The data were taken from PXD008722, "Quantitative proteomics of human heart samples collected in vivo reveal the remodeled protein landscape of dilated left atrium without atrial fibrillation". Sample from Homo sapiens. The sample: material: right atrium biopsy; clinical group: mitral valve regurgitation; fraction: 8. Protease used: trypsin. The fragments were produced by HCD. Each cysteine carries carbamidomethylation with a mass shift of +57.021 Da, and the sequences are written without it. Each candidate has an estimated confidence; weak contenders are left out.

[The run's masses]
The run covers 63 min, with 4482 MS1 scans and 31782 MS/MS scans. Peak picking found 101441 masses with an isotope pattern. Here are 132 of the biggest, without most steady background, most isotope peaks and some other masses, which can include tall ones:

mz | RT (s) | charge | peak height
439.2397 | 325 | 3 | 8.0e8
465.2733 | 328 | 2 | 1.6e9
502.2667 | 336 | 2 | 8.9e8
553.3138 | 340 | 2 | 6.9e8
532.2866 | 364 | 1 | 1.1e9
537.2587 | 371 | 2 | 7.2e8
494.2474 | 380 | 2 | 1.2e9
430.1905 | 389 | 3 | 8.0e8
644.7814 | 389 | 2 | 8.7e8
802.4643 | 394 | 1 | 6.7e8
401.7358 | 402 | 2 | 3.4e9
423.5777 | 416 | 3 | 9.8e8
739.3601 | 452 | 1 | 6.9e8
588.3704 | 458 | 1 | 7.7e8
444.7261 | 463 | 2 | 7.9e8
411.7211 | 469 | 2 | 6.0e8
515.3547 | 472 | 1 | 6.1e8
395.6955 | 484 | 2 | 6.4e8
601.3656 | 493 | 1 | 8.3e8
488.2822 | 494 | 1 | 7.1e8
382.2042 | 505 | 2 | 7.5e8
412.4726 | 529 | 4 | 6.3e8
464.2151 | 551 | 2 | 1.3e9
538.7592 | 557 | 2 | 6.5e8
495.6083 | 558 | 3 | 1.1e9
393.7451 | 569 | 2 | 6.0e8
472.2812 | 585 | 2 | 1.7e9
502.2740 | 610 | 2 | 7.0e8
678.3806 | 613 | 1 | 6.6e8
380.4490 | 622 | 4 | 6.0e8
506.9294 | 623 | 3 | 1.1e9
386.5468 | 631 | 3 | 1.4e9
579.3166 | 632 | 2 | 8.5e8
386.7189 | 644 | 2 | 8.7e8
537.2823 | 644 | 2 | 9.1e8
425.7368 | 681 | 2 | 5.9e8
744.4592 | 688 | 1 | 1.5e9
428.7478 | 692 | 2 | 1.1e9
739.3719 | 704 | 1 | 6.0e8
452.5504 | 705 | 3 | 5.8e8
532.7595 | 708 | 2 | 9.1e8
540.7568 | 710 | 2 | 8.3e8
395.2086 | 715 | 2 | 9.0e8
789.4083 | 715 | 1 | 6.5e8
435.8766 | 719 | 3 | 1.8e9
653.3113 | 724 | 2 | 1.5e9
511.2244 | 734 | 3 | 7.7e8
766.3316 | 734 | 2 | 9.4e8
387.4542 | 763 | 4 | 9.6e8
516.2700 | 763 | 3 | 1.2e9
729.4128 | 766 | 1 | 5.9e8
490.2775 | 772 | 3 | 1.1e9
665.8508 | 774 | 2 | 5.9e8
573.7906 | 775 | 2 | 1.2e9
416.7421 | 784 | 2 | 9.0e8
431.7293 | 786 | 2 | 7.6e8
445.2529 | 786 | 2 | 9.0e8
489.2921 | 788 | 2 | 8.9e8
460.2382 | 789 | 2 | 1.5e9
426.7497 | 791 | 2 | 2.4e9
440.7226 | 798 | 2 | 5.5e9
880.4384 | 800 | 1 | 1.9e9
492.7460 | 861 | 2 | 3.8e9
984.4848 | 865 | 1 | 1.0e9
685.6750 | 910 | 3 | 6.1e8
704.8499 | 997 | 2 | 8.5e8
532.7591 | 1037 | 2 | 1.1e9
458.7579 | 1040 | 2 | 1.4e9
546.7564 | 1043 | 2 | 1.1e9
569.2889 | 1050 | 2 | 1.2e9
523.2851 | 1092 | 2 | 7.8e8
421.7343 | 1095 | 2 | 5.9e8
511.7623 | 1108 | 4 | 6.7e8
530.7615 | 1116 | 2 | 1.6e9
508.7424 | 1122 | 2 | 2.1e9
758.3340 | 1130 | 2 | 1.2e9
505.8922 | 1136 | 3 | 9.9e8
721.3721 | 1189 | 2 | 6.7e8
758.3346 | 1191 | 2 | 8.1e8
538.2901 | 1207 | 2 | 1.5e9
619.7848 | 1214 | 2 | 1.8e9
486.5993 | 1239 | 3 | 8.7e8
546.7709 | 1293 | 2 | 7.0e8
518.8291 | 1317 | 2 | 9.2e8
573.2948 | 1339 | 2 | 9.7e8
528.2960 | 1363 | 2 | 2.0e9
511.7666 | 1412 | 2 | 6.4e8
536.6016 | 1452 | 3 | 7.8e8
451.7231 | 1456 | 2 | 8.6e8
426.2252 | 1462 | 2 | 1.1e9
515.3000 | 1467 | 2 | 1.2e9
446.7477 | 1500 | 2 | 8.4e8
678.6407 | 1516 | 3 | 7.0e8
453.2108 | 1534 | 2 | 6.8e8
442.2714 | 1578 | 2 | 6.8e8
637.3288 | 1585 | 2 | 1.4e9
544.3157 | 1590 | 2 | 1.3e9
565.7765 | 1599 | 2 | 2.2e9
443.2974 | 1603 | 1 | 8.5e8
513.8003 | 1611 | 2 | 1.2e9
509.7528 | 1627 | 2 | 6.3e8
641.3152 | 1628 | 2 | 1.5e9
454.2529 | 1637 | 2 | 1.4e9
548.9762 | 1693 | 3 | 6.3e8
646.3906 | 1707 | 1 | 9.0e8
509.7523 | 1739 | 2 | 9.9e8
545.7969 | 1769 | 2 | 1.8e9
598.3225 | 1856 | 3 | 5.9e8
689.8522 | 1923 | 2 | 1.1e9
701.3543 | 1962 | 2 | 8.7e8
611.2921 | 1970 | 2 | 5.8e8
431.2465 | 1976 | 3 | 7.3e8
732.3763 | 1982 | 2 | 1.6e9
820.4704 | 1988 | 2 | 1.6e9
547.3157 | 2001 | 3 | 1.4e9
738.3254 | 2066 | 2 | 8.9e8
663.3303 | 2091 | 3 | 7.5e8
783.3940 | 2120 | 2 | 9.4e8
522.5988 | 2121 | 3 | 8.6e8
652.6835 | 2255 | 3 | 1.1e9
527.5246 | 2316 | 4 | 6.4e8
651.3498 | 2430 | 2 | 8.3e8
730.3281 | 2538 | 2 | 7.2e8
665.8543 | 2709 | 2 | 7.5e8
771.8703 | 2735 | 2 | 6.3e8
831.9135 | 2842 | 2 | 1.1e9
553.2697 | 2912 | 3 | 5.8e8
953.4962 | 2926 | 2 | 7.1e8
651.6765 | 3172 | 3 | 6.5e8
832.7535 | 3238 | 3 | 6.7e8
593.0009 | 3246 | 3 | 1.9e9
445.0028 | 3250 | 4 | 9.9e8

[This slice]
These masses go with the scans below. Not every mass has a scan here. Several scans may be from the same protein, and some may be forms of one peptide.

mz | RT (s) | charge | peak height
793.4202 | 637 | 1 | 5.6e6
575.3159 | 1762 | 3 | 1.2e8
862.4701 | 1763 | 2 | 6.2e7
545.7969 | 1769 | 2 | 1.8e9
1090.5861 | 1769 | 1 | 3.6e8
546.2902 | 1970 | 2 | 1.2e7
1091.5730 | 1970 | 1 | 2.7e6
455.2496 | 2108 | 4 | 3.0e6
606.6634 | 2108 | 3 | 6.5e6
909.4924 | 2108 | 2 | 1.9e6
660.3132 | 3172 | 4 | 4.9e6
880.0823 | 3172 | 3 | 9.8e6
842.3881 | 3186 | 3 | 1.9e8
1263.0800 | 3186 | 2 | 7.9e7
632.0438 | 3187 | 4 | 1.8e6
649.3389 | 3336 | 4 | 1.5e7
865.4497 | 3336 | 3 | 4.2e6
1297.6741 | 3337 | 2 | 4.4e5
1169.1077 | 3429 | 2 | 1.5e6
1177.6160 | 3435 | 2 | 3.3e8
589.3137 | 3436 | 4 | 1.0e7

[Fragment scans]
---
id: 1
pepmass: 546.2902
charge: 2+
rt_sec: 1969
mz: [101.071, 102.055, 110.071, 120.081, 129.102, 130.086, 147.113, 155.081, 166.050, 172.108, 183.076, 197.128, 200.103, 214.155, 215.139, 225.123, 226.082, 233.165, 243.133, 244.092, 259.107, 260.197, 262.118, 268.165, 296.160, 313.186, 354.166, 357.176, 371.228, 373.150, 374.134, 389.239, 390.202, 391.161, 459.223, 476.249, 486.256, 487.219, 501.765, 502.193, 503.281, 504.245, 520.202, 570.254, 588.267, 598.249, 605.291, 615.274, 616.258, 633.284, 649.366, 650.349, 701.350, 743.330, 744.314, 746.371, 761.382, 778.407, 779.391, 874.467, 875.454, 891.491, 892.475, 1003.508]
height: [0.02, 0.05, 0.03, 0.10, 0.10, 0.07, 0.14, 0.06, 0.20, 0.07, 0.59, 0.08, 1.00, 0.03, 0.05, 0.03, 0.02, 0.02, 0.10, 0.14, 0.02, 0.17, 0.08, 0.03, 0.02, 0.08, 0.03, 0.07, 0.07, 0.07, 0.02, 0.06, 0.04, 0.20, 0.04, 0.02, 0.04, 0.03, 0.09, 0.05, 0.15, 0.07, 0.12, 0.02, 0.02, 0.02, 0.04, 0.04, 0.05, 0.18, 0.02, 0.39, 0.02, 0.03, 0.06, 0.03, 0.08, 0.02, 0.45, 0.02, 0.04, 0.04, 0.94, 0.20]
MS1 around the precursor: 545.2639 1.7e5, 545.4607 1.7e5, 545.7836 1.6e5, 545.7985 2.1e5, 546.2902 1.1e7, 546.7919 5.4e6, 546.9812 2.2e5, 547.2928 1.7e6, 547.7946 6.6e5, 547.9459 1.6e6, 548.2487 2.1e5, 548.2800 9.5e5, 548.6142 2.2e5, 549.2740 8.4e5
Interpretation: AQLEFNQ[Deamidated]IK
Reliability: 0.95
Next best: none close
Protein: Myosin-6 (MYH6, P13533) (or a close relative)
Assignments:
y1: 147.11
y2: 260.20
y3: 389.24
y4: 503.28
y5: 650.35
y6: 779.39
y6(2+): 390.20
y7: 892.48
b2: 200.10
b3: 313.19
y1-H2O: 129.10
y1-NH3: 130.09
y3-H2O: 371.23
y4-NH3: 486.26
y6-H2O: 761.38
y7-H2O: 874.47
y7-NH3: 875.45
y8-NH3: 1003.51
y8-H2O(2+): 501.77
b2-NH3: 183.08
b3-NH3: 296.16
a2: 172.11
int LE-CO: 215.14
int LE-H2O: 225.12
int LE: 243.13
int NQ[Deamidated]: 244.09
int FN: 262.12
int NQ[Deamidated]I: 357.18
int EFN-H2O: 373.15
int EFN: 391.16
int LEFN: 504.25
int EFNQ[Deamidated]: 520.20
Q immonium: 101.07
E immonium: 102.06
F immonium: 120.08

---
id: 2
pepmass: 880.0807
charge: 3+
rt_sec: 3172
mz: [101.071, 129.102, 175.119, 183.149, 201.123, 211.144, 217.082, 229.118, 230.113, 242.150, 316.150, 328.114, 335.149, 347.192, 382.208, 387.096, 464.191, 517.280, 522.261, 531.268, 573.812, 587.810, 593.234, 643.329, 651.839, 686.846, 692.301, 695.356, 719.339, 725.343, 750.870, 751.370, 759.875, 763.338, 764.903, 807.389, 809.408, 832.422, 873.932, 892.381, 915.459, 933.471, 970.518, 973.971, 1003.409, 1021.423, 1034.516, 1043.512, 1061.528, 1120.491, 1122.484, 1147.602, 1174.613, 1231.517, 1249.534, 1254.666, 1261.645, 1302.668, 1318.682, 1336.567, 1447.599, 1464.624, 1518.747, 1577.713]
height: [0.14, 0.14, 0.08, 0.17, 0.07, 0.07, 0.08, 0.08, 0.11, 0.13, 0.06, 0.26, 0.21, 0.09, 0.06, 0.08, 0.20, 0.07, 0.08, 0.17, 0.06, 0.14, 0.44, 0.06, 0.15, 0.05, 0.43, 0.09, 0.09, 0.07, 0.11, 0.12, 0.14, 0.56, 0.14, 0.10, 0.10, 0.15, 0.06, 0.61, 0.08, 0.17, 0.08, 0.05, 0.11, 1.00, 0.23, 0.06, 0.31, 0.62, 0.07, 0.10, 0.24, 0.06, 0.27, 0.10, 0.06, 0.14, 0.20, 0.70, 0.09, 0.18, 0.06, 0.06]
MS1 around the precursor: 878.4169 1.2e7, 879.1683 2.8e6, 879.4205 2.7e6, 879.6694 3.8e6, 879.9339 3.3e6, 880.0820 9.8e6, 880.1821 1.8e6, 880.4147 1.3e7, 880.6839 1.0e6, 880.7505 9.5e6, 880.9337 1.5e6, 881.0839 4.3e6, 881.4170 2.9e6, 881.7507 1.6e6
Interpretation: KKMESDLTQLQSEVEEAVQ[Deamidated]ECR
Reliability: 0.99
Next best: none close
Protein: Myosin-6 (MYH6, P13533)
Assignments:
y1: 175.12
y2: 335.15
y3: 464.19
y4: 593.23
y5: 692.30
y6: 763.34
y7: 892.38
y8: 1021.42
y9: 1120.49
y10: 1249.53
y11: 1336.57
y12: 1464.62
y13: 1577.71
b2(2+): 129.10
b4: 517.28
b6: 719.34
b7: 832.42
b8: 933.47
b9: 1061.53
b9(2+): 531.27
b10: 1174.61
b10(2+): 587.81
b11: 1302.67
b11(2+): 651.84
b12(2+): 695.36
b13: 1518.75
b13(2+): 759.88
b14(2+): 809.41
b15(2+): 873.93
b17(2+): 973.97
y8-H2O: 1003.41
y10-H2O: 1231.52
y12-NH3: 1447.60
b8-H2O: 915.46
b9-H2O: 1043.51
b9-H2O(2+): 522.26
b11-NH3(2+): 643.33
b12-NH3(2+): 686.85
b13-H2O(2+): 750.87
b13-NH3(2+): 751.37
int DL-CO: 201.12
int ES: 217.08
int DL: 229.12
int TQ: 230.11
int QL: 242.15
int SDL: 316.15
Q immonium: 101.07

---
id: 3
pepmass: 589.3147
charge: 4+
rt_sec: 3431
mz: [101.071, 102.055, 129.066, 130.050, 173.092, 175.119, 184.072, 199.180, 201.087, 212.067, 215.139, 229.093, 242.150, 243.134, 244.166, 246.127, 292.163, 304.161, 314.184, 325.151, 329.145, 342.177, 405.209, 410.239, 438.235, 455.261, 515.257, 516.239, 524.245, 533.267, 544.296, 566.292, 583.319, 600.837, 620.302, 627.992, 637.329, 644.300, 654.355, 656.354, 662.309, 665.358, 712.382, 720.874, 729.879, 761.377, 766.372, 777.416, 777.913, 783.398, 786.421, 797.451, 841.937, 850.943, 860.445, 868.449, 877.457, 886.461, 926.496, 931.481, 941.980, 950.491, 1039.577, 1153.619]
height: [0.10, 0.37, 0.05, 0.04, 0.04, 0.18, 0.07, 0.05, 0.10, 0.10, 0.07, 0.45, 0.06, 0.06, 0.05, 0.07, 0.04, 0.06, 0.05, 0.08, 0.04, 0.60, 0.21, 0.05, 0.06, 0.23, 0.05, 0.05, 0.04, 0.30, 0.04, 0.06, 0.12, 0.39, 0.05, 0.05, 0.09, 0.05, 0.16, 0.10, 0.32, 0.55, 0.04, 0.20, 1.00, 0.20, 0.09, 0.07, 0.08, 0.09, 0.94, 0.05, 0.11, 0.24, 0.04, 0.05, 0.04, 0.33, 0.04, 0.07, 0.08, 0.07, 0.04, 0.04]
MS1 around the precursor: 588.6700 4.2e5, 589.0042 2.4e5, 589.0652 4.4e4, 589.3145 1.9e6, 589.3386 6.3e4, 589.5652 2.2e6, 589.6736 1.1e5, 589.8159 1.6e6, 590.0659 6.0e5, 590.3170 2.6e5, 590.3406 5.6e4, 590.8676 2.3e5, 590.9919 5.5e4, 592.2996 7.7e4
Interpretation: NNLLQAELEELRAVVEQTER
Reliability: 0.99
Next best: none close
Protein: Myosin-6 (MYH6, P13533) (or a close relative)
Assignments:
y1: 175.12
y2: 304.16
y3: 405.21
y4: 533.27
y5: 662.31
y6: 761.38
y7: 860.45
y8: 931.48
y9(2+): 544.30
y10(2+): 600.84
y11(2+): 665.36
y12(2+): 729.88
y13(2+): 786.42
y14(2+): 850.94
y15(2+): 886.46
y16(2+): 950.49
b2: 229.09
b3: 342.18
b4: 455.26
b5: 583.32
b6: 654.36
b7: 783.40
b12(2+): 712.38
y4-H2O: 515.26
y4-NH3: 516.24
y5-H2O: 644.30
y11-H2O(2+): 656.35
y12-H2O(2+): 720.87
y13-H2O(2+): 777.42
y13-NH3(2+): 777.91
y14-H2O(2+): 841.94
y15-H2O(2+): 877.46
y16-NH3(2+): 941.98
b2-NH3: 212.07
b3-NH3: 325.15
b4-NH3: 438.24
b5-NH3: 566.29
b6-NH3: 637.33
b7-NH3: 766.37
a3: 314.18
int AE-CO: 173.09
int AE: 201.09
int EL-CO: 215.14
int LQ: 242.15
int EL: 243.13
int QAE: 329.15
Q immonium: 101.07
E immonium: 102.06

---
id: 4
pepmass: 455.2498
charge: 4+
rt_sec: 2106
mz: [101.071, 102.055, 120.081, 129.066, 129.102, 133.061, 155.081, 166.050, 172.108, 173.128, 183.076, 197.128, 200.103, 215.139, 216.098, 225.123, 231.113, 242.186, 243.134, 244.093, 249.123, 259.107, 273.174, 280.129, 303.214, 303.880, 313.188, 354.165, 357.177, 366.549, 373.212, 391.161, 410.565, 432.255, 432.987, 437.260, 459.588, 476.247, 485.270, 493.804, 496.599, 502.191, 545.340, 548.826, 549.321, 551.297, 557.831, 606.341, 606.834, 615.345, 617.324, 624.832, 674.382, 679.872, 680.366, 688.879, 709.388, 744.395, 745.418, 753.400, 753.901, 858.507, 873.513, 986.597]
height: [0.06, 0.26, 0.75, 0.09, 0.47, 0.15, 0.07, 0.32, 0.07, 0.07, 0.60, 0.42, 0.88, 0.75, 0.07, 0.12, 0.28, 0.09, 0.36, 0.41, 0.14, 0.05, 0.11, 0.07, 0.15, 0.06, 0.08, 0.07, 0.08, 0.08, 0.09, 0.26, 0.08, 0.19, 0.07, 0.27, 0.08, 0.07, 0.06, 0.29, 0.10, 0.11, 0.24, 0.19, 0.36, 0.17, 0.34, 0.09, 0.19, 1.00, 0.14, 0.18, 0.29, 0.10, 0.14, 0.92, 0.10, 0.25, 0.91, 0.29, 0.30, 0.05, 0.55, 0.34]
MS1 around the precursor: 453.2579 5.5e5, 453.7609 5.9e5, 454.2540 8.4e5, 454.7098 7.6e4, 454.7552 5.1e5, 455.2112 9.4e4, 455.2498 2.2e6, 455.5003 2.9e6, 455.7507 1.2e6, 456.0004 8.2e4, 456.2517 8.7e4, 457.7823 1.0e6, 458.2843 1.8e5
Relative to scan 1, the neutral mass is about 726.40 Da heavier. The peaks in common include that scan's b2 and b3. Moved by the same mass, divided by the ion's charge: scan 1's y1 to 873.51 (y7 here), y2 to 986.60 (y8 here), y6(2+) to 753.40 (y12(2+) here).
Interpretation: AQLEFN[Deamidated]QIKAEIERK
Reliability: 0.95
Next best: none close
Protein: Myosin-6 (MYH6, P13533) (or a close relative)
Assignments:
y2: 303.21
y3: 432.26
y4: 545.34
y4(2+): 273.17
y5: 674.38
y6: 745.42
y6(2+): 373.21
y7: 873.51
y7(2+): 437.26
y8: 986.60
y8(2+): 493.80
y9(2+): 557.83
y10(2+): 615.35
y10(3+): 410.57
y11(2+): 688.88
y11(3+): 459.59
y12(2+): 753.40
b2: 200.10
b3: 313.19
y1-H2O: 129.10
y9-H2O(2+): 548.83
y9-NH3(2+): 549.32
y10-H2O(2+): 606.34
y10-NH3(2+): 606.83
y11-H2O(2+): 679.87
y11-NH3(2+): 680.37
y12-H2O(2+): 744.40
b2-NH3: 183.08
a2: 172.11
int LE-CO: 215.14
int N[Deamidated]Q-CO: 216.10
int LE-H2O: 225.12
int IK: 242.19
int LE: 243.13
int N[Deamidated]Q: 244.09
int N[Deamidated]QI: 357.18
int FN[Deamidated]Q: 391.16
int N[Deamidated]QIK: 485.27
Q immonium: 101.07
E immonium: 102.06
F immonium: 120.08
y12(2+) isotope: 753.90

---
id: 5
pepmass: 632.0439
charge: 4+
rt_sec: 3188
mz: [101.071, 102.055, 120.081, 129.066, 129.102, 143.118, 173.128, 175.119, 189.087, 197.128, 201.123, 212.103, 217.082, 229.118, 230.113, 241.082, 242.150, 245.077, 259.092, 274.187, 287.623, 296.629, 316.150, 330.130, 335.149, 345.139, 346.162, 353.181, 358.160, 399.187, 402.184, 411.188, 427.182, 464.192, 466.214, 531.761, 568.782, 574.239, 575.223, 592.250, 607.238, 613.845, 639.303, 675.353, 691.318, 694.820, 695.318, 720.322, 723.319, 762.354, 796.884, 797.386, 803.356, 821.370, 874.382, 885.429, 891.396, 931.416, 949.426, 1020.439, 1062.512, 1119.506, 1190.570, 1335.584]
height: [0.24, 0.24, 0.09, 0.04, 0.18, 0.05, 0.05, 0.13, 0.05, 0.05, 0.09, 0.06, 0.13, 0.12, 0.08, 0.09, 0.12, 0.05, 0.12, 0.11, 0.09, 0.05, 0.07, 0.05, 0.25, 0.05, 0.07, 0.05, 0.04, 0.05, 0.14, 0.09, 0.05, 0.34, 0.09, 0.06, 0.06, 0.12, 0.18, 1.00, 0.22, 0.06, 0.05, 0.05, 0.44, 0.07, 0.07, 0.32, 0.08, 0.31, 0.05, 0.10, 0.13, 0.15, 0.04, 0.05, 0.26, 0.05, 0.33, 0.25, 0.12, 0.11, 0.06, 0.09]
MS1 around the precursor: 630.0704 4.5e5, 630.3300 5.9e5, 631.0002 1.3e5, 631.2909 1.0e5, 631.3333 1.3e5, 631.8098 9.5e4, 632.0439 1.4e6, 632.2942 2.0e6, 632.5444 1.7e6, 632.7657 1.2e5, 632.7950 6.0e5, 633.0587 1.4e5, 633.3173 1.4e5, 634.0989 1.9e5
Compared with scan 2, this peptide measures about 113.07 Da lighter. Recurring here: that scan's y1, y2 and y3.
Interpretation: KM[Oxidation]ESDLTQLQSEVEEAVQECR
Reliability: 0.99
Next best: none close
Protein: Myosin-6 (MYH6, P13533)
Assignments:
y1: 175.12
y2: 335.15
y3: 464.19
y4: 592.25
y4(2+): 296.63
y5: 691.32
y5(2+): 346.16
y6: 762.35
y7: 891.40
y8: 1020.44
y9: 1119.51
y11: 1335.58
b5: 607.24
b6: 720.32
b7: 821.37
b7(2+): 411.19
b8: 949.43
b9: 1062.51
b9(2+): 531.76
b10: 1190.57
b11(2+): 639.30
y4-H2O: 574.24
y4-NH3: 575.22
y4-H2O(2+): 287.62
y12-H2O(2+): 723.32
b7-H2O: 803.36
b7-H2O(2+): 402.18
b8-CH4SO: 885.43
b8-H2O: 931.42
b8-H2O(2+): 466.21
b12-H2O(2+): 694.82
b12-NH3(2+): 695.32
int ES-CO: 189.09
int DL-CO: 201.12
int TQ-H2O: 212.10
int ES: 217.08
int DL: 229.12
int TQ: 230.11
int EE-H2O: 241.08
int QL: 242.15
int EE: 259.09
int SDL: 316.15
int EEA: 330.13
int QSE: 345.14
int EVE: 358.16
Q immonium: 101.07
E immonium: 102.06

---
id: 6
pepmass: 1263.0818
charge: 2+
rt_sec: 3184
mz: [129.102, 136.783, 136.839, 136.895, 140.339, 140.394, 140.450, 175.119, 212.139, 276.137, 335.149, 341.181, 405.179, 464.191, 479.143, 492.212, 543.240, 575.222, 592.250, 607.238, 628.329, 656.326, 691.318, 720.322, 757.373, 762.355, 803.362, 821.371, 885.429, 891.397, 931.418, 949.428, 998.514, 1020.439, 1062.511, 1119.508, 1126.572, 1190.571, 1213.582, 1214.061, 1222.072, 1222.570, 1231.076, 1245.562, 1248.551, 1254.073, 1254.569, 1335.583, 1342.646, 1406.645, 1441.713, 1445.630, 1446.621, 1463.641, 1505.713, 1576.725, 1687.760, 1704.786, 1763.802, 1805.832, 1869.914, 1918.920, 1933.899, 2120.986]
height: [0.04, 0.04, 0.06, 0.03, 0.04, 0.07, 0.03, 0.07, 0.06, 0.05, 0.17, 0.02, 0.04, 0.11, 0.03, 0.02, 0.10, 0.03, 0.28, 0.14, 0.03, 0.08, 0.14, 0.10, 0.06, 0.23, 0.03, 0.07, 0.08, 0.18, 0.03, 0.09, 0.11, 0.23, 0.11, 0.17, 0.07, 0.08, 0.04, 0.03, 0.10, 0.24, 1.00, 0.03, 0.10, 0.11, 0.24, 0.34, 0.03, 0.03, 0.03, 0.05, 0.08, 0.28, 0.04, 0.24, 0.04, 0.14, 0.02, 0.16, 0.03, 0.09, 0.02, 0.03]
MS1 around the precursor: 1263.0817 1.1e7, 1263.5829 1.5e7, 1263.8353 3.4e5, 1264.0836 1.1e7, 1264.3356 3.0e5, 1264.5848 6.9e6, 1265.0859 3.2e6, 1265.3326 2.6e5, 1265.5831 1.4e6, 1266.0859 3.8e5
Same neutral mass as scan 5, at another charge and at about the same time. Recurring here: scan 5's y3, y4, y5, y6, y7, y8, y9 and y11.
Interpretation: KM[Oxidation]ESDLTQLQSEVEEAVQECR
Reliability: 0.99
Next best: none close
Protein: Myosin-6 (MYH6, P13533)
Assignments:
y1: 175.12
y2: 335.15
y3: 464.19
y4: 592.25
y5: 691.32
y6: 762.36
y7: 891.40
y8: 1020.44
y9: 1119.51
y10: 1248.55
y11: 1335.58
y12: 1463.64
y13: 1576.73
y14: 1704.79
y15: 1805.83
y16: 1918.92
y18: 2120.99
b2: 276.14
b3: 405.18
b4: 492.21
b5: 607.24
b6: 720.32
b7: 821.37
b8: 949.43
b9: 1062.51
b10: 1190.57
b12: 1406.65
b13: 1505.71
b15: 1763.80
b17: 1933.90
y4-NH3: 575.22
y12-H2O: 1445.63
y12-NH3: 1446.62
y14-NH3: 1687.76
b2-CH4SO: 212.14
b3-CH4SO: 341.18
b5-CH4SO: 543.24
b6-CH4SO: 656.33
b7-CH4SO: 757.37
b7-H2O: 803.36
b8-CH4SO: 885.43
b8-H2O: 931.42
b9-CH4SO: 998.51
b10-CH4SO: 1126.57
b12-CH4SO: 1342.65
b13-CH4SO: 1441.71
b17-CH4SO: 1869.91
parent-CH4SO(2+): 1231.08
parent-H2O(2+): 1254.07
parent-NH3(2+): 1254.57
int M[Oxidation]ESD: 479.14

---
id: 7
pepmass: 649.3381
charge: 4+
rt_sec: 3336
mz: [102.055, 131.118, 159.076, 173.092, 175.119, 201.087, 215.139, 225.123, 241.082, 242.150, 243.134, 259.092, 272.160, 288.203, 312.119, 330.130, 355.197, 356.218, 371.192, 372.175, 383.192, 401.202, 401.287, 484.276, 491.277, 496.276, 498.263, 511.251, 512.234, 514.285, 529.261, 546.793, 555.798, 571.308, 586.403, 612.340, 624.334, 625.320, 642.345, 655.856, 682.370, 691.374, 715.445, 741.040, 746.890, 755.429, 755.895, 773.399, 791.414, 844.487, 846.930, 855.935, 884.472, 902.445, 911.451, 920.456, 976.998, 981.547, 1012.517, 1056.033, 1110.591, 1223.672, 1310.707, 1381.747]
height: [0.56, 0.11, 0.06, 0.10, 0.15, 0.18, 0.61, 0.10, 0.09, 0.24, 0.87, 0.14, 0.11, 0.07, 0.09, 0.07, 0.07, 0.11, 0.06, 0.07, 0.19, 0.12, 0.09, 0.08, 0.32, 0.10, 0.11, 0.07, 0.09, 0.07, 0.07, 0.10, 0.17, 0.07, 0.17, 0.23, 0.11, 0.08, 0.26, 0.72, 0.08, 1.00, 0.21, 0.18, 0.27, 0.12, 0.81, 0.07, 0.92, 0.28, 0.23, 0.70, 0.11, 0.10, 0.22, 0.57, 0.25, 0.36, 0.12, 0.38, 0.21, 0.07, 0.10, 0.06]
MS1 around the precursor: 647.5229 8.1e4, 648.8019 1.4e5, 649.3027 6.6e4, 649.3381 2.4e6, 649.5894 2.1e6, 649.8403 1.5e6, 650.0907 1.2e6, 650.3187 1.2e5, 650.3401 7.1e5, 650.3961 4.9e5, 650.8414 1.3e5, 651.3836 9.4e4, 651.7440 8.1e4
Interpretation: LELQSALEEAEASLEHEEGKILR
Reliability: 0.99
Next best: none close
Protein: Myosin-6 (MYH6, P13533)
Assignments:
y1: 175.12
y2: 288.20
y3: 401.29
y5: 586.40
y6: 715.45
y7: 844.49
y8: 981.55
y8(2+): 491.28
y9: 1110.59
y9(2+): 555.80
y10: 1223.67
y10(2+): 612.34
y11: 1310.71
y11(2+): 655.86
y12: 1381.75
y12(2+): 691.37
y13(2+): 755.90
y14(2+): 791.41
y15(2+): 855.94
y16(2+): 920.46
y17(2+): 977.00
y18(2+): 1012.52
y19(2+): 1056.03
b2: 243.13
b3: 356.22
b4: 484.28
b5: 571.31
b6: 642.35
b7: 755.43
b8: 884.47
y9-H2O(2+): 546.79
y12-H2O(2+): 682.37
y13-H2O(2+): 746.89
y15-H2O(2+): 846.93
y16-H2O(2+): 911.45
b2-H2O: 225.12
b6-H2O: 624.33
b6-NH3: 625.32
a2: 215.14
int SA: 159.08
int EA-CO: 173.09
int EA: 201.09
int EE-H2O: 241.08
int LQ: 242.15
int EE: 259.09
int SAL: 272.16
int EEA-H2O: 312.12
int EEA: 330.13
int ELQ: 371.19
int LEE: 372.18
int SALE: 401.20
E immonium: 102.06

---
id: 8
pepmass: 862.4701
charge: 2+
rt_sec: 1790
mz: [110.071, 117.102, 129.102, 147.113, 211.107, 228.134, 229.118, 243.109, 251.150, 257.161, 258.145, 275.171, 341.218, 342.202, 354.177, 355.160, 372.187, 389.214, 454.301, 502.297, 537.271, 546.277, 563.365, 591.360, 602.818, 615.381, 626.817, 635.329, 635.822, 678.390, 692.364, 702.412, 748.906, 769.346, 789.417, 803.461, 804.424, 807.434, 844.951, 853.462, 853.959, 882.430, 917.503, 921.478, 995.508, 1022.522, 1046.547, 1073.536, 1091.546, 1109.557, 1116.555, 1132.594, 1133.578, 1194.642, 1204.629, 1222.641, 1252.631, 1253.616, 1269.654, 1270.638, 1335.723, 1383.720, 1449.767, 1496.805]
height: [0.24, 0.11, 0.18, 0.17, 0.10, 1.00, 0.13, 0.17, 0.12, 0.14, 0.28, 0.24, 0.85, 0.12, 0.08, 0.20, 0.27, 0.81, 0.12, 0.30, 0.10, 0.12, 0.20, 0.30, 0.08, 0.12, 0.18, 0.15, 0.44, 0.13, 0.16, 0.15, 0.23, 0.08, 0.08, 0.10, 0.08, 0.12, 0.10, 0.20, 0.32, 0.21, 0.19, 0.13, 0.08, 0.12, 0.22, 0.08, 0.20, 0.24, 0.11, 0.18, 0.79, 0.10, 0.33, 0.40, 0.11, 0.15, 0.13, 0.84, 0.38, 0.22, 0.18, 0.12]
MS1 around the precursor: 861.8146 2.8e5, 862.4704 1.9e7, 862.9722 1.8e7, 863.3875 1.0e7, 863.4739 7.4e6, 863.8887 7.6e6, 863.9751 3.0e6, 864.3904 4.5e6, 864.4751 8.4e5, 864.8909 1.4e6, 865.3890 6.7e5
Interpretation: VQLLHSQ[Deamidated]NTSLINQK
Reliability: 0.98
Next best: none close
Protein: Myosin-6 (MYH6, P13533) (or a close relative)
Assignments:
y1: 147.11
y2: 275.17
y3: 389.21
y4: 502.30
y5: 615.38
y6: 702.41
y7: 803.46
y8: 917.50
y9: 1046.55
y10: 1133.58
y11: 1270.64
y11(2+): 635.82
y12: 1383.72
y12(2+): 692.36
y13: 1496.81
y13(2+): 748.91
b2: 228.13
b3: 341.22
b4: 454.30
b5: 591.36
b6: 678.39
b7: 807.43
b8: 921.48
b9: 1022.52
b10: 1109.56
b11: 1222.64
b12: 1335.72
b13: 1449.77
b14(2+): 789.42
y1-H2O: 129.10
y2-H2O: 257.16
y2-NH3: 258.15
y3-NH3: 372.19
y10-NH3: 1116.56
y11-H2O: 1252.63
y11-NH3: 1253.62
y11-H2O(2+): 626.82
y14-NH3(2+): 804.42
b2-NH3: 211.11
b10-H2O: 1091.55
b10-H2O(2+): 546.28
b11-H2O: 1204.63
b11-H2O(2+): 602.82
a5: 563.37
a11: 1194.64
parent-H2O(2+): 853.46
parent-NH3(2+): 853.96
int NQ: 243.11
int LH: 251.15
H immonium: 110.07

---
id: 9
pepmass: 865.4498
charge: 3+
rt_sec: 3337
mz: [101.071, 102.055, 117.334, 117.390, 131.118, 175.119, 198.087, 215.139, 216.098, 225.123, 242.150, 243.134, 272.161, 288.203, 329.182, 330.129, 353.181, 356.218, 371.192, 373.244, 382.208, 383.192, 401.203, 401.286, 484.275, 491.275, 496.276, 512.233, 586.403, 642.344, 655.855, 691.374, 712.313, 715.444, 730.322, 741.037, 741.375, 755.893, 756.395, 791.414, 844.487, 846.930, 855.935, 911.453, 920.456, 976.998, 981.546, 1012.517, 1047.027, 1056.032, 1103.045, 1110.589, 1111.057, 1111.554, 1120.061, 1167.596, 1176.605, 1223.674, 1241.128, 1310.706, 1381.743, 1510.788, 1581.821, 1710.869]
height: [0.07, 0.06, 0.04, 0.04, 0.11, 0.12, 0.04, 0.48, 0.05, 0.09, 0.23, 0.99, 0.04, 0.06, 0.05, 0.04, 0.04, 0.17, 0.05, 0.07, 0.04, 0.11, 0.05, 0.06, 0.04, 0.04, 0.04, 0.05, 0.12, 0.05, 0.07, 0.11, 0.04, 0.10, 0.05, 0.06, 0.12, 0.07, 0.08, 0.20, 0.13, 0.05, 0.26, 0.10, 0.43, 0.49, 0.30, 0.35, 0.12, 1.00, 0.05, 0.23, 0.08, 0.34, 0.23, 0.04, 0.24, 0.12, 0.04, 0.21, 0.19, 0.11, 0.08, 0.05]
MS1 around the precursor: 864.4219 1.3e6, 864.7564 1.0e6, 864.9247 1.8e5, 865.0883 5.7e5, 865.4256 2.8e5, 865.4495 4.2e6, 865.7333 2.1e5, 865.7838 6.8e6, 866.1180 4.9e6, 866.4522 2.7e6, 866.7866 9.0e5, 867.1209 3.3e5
Same neutral mass as scan 7, in a different charge state and at about the same time. Shared peaks include that scan's y12(2+), y13(2+), y14(2+), y15(2+), y16(2+), y17(2+), y18(2+) and y19(2+).
Interpretation: LELQSALEEAEASLEHEEGKILR
Reliability: 0.99
Next best: none close
Protein: Myosin-6 (MYH6, P13533)
Assignments:
y1: 175.12
y2: 288.20
y3: 401.29
y5: 586.40
y6: 715.44
y7: 844.49
y8: 981.55
y8(2+): 491.28
y9: 1110.59
y10: 1223.67
y11: 1310.71
y11(2+): 655.86
y12: 1381.74
y12(2+): 691.37
y13: 1510.79
y13(2+): 755.89
y14: 1581.82
y14(2+): 791.41
y15: 1710.87
y15(2+): 855.94
y16(2+): 920.46
y17(2+): 977.00
y18(2+): 1012.52
y19(2+): 1056.03
y20(2+): 1120.06
y21(2+): 1176.61
y22(2+): 1241.13
b2: 243.13
b3: 356.22
b4: 484.28
b6: 642.34
y15-H2O(2+): 846.93
y16-H2O(2+): 911.45
y19-H2O(2+): 1047.03
y20-H2O(2+): 1111.06
y20-NH3(2+): 1111.55
y21-H2O(2+): 1167.60
b2-H2O: 225.12
a2: 215.14
int QS-H2O: 198.09
int QS: 216.10
int LQ: 242.15
int SAL: 272.16
int LQS: 329.18
int EEA: 330.13
int ELQ-H2O: 353.18
int ELQ: 371.19
int SALE: 401.20
Q immonium: 101.07
E immonium: 102.06
y13(2+) isotope: 756.40

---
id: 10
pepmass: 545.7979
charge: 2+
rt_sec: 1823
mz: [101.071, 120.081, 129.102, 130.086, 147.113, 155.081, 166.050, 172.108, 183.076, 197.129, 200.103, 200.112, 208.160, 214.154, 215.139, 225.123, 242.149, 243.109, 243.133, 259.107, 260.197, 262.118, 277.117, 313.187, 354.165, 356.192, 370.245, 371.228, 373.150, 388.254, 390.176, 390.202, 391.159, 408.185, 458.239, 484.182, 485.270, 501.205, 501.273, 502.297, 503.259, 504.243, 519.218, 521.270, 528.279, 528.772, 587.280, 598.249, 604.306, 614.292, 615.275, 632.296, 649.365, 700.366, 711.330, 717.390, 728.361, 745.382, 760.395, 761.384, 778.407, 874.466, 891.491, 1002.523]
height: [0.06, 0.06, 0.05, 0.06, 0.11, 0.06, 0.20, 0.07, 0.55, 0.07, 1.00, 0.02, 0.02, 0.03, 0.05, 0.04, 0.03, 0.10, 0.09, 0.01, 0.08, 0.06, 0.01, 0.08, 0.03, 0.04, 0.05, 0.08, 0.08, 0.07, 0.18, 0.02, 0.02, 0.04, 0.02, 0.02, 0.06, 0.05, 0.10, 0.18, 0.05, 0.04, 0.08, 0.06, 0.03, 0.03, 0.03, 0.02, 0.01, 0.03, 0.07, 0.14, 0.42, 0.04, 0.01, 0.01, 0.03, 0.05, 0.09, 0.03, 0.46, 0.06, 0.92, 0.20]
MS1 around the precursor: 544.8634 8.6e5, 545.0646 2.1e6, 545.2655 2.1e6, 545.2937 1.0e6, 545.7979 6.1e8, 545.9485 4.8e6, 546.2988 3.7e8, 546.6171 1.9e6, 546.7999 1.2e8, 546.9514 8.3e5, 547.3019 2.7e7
Against scan 1, the neutral mass is about 0.98 Da lighter. Shared peaks include that scan's b2, b3, y1 and y2. Moved by the same mass: that scan's y3 to 388.25, y4 to 502.30, y5 to 649.37, y6 to 778.41, y7 to 891.49.
Interpretation: AQLEFNQIK
Reliability: 0.99
Next best: none close
Protein: Myosin-6 (MYH6, P13533) (or a close relative)
Assignments:
y1: 147.11
y2: 260.20
y3: 388.25
y4: 502.30
y5: 649.37
y6: 778.41
y7: 891.49
b2: 200.10
b3: 313.19
y1-H2O: 129.10
y1-NH3: 130.09
y3-H2O: 370.25
y3-NH3: 371.23
y4-NH3: 485.27
y6-H2O: 760.40
y6-NH3: 761.38
y7-NH3: 874.47
y8-NH3: 1002.52
y8-H2O(2+): 501.27
b2-NH3: 183.08
a2: 172.11
int QL-CO: 214.15
int LE-CO: 215.14
int LE-H2O: 225.12
int QL: 242.15
int NQ: 243.11
int LE: 243.13
int EF-H2O: 259.11
int FN: 262.12
int EF: 277.12
int NQI: 356.19
int EFN-H2O: 373.15
int FNQ: 390.18
int LEF: 390.20
int EFN: 391.16
int FNQI: 503.26
int LEFN: 504.24
int EFNQ: 519.22
Q immonium: 101.07
F immonium: 120.08

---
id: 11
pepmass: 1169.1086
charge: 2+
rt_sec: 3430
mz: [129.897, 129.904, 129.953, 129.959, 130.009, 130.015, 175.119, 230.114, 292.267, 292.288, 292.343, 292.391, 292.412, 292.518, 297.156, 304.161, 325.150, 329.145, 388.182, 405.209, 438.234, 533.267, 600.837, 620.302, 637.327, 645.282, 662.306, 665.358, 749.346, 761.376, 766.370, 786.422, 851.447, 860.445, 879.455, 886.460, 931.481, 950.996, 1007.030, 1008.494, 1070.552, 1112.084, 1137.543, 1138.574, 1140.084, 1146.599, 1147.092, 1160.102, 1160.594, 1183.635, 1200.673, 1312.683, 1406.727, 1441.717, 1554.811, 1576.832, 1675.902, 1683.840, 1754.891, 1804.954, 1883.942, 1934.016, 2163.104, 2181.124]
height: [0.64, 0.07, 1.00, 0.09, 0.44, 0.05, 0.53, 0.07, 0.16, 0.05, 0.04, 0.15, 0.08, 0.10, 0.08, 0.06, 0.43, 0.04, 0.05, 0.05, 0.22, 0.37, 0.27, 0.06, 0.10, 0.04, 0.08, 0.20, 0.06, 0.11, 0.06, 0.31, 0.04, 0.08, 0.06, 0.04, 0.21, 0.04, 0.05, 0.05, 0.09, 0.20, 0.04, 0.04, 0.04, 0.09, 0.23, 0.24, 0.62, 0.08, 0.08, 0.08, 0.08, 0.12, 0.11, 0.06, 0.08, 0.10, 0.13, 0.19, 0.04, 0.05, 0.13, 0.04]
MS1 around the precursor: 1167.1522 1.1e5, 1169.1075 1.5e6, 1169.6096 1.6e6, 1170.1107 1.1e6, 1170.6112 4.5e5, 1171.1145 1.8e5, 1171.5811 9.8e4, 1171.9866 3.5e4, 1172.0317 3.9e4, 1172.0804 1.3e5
Relative to scan 3, the neutral mass is about 17.03 Da lighter. The peaks in common include that scan's y5, y6, y7, y8, y10(2+), y11(2+), y13(2+) and y15(2+). Moved by the same mass: that scan's b3 to 325.15, b4 to 438.23, b6 to 637.33, b7 to 766.37.
Interpretation: NN[Ammonia-loss]LLQAELEELRAVVEQTER
Reliability: 0.65
Next best: N[Ammonia-loss]NLLQAELEELRAVVEQTER (prob. 0.10); other (prob. 0.25)
Protein: Myosin-6 (MYH6, P13533) (or a close relative), if the peptide is right
Assignments (best match):
y1: 175.12
y2: 304.16
y3: 405.21
y4: 533.27
y5: 662.31
y6: 761.38
y7: 860.45
y8: 931.48
y10: 1200.67
y10(2+): 600.84
y11(2+): 665.36
y13(2+): 786.42
y15(2+): 886.46
y17(2+): 1007.03
y19(2+): 1112.08
b3: 325.15
b4: 438.23
b6: 637.33
b7: 766.37
b8: 879.46
b9: 1008.49
b10: 1137.54
b12: 1406.73
b14: 1576.83
b15: 1675.90
b16: 1804.95
b19: 2163.10
y3-NH3: 388.18
y5-NH3: 645.28
y9-NH3: 1070.55
y10-NH3: 1183.64
y11-NH3: 1312.68
y12-NH3: 1441.72
y13-NH3: 1554.81
y14-NH3: 1683.84
y15-NH3: 1754.89
b6-NH3: 620.30
b7-NH3: 749.35
a3: 297.16
parent-H2O(2+): 1160.10
parent-NH3(2+): 1160.59
int QT: 230.11
int QAE: 329.15

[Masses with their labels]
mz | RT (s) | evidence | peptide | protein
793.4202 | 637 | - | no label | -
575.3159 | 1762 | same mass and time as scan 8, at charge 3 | VQLLHSQ[Deamidated]NTSLINQK | MYH6 (or a close relative)
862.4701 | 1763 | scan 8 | VQLLHSQ[Deamidated]NTSLINQK | MYH6 (or a close relative)
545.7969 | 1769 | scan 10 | AQLEFNQIK | MYH6 (or a close relative)
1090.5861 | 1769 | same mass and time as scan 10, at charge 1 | AQLEFNQIK | MYH6 (or a close relative)
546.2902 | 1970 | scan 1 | AQLEFNQ[Deamidated]IK | MYH6 (or a close relative)
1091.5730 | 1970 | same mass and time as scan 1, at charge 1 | AQLEFNQ[Deamidated]IK | MYH6 (or a close relative)
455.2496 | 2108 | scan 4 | AQLEFN[Deamidated]QIKAEIERK | MYH6 (or a close relative)
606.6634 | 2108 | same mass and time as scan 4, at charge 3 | AQLEFN[Deamidated]QIKAEIERK | MYH6 (or a close relative)
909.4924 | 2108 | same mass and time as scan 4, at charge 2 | AQLEFN[Deamidated]QIKAEIERK | MYH6 (or a close relative)
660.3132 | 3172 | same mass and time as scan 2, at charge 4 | KKMESDLTQLQSEVEEAVQ[Deamidated]ECR | MYH6
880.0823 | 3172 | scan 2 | KKMESDLTQLQSEVEEAVQ[Deamidated]ECR | MYH6
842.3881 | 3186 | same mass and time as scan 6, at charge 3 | KM[Oxidation]ESDLTQLQSEVEEAVQECR | MYH6
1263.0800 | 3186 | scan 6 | KM[Oxidation]ESDLTQLQSEVEEAVQECR | MYH6
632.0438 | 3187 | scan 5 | KM[Oxidation]ESDLTQLQSEVEEAVQECR | MYH6
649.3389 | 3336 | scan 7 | LELQSALEEAEASLEHEEGKILR | MYH6
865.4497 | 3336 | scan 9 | LELQSALEEAEASLEHEEGKILR | MYH6
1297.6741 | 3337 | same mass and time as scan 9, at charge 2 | LELQSALEEAEASLEHEEGKILR | MYH6
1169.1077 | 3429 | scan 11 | NN[Ammonia-loss]LLQAELEELRAVVEQTER (uncertain) | MYH6 (or a close relative), if the peptide is right
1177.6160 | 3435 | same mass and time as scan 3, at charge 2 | NNLLQAELEELRAVVEQTER | MYH6 (or a close relative)
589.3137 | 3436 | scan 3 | NNLLQAELEELRAVVEQTER | MYH6 (or a close relative)

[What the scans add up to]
- Scans 1, 2, 3, 4, 5, 6, 7, 8, 9 and 10: 7 peptides of Myosin-6 (MYH6, P13533). These scans cover residues 1540-1577, 1680-1699 and 1715-1751 of its 1939 residues. 4 of the peptides could also come from a close relative. Scan 11 may belong here too.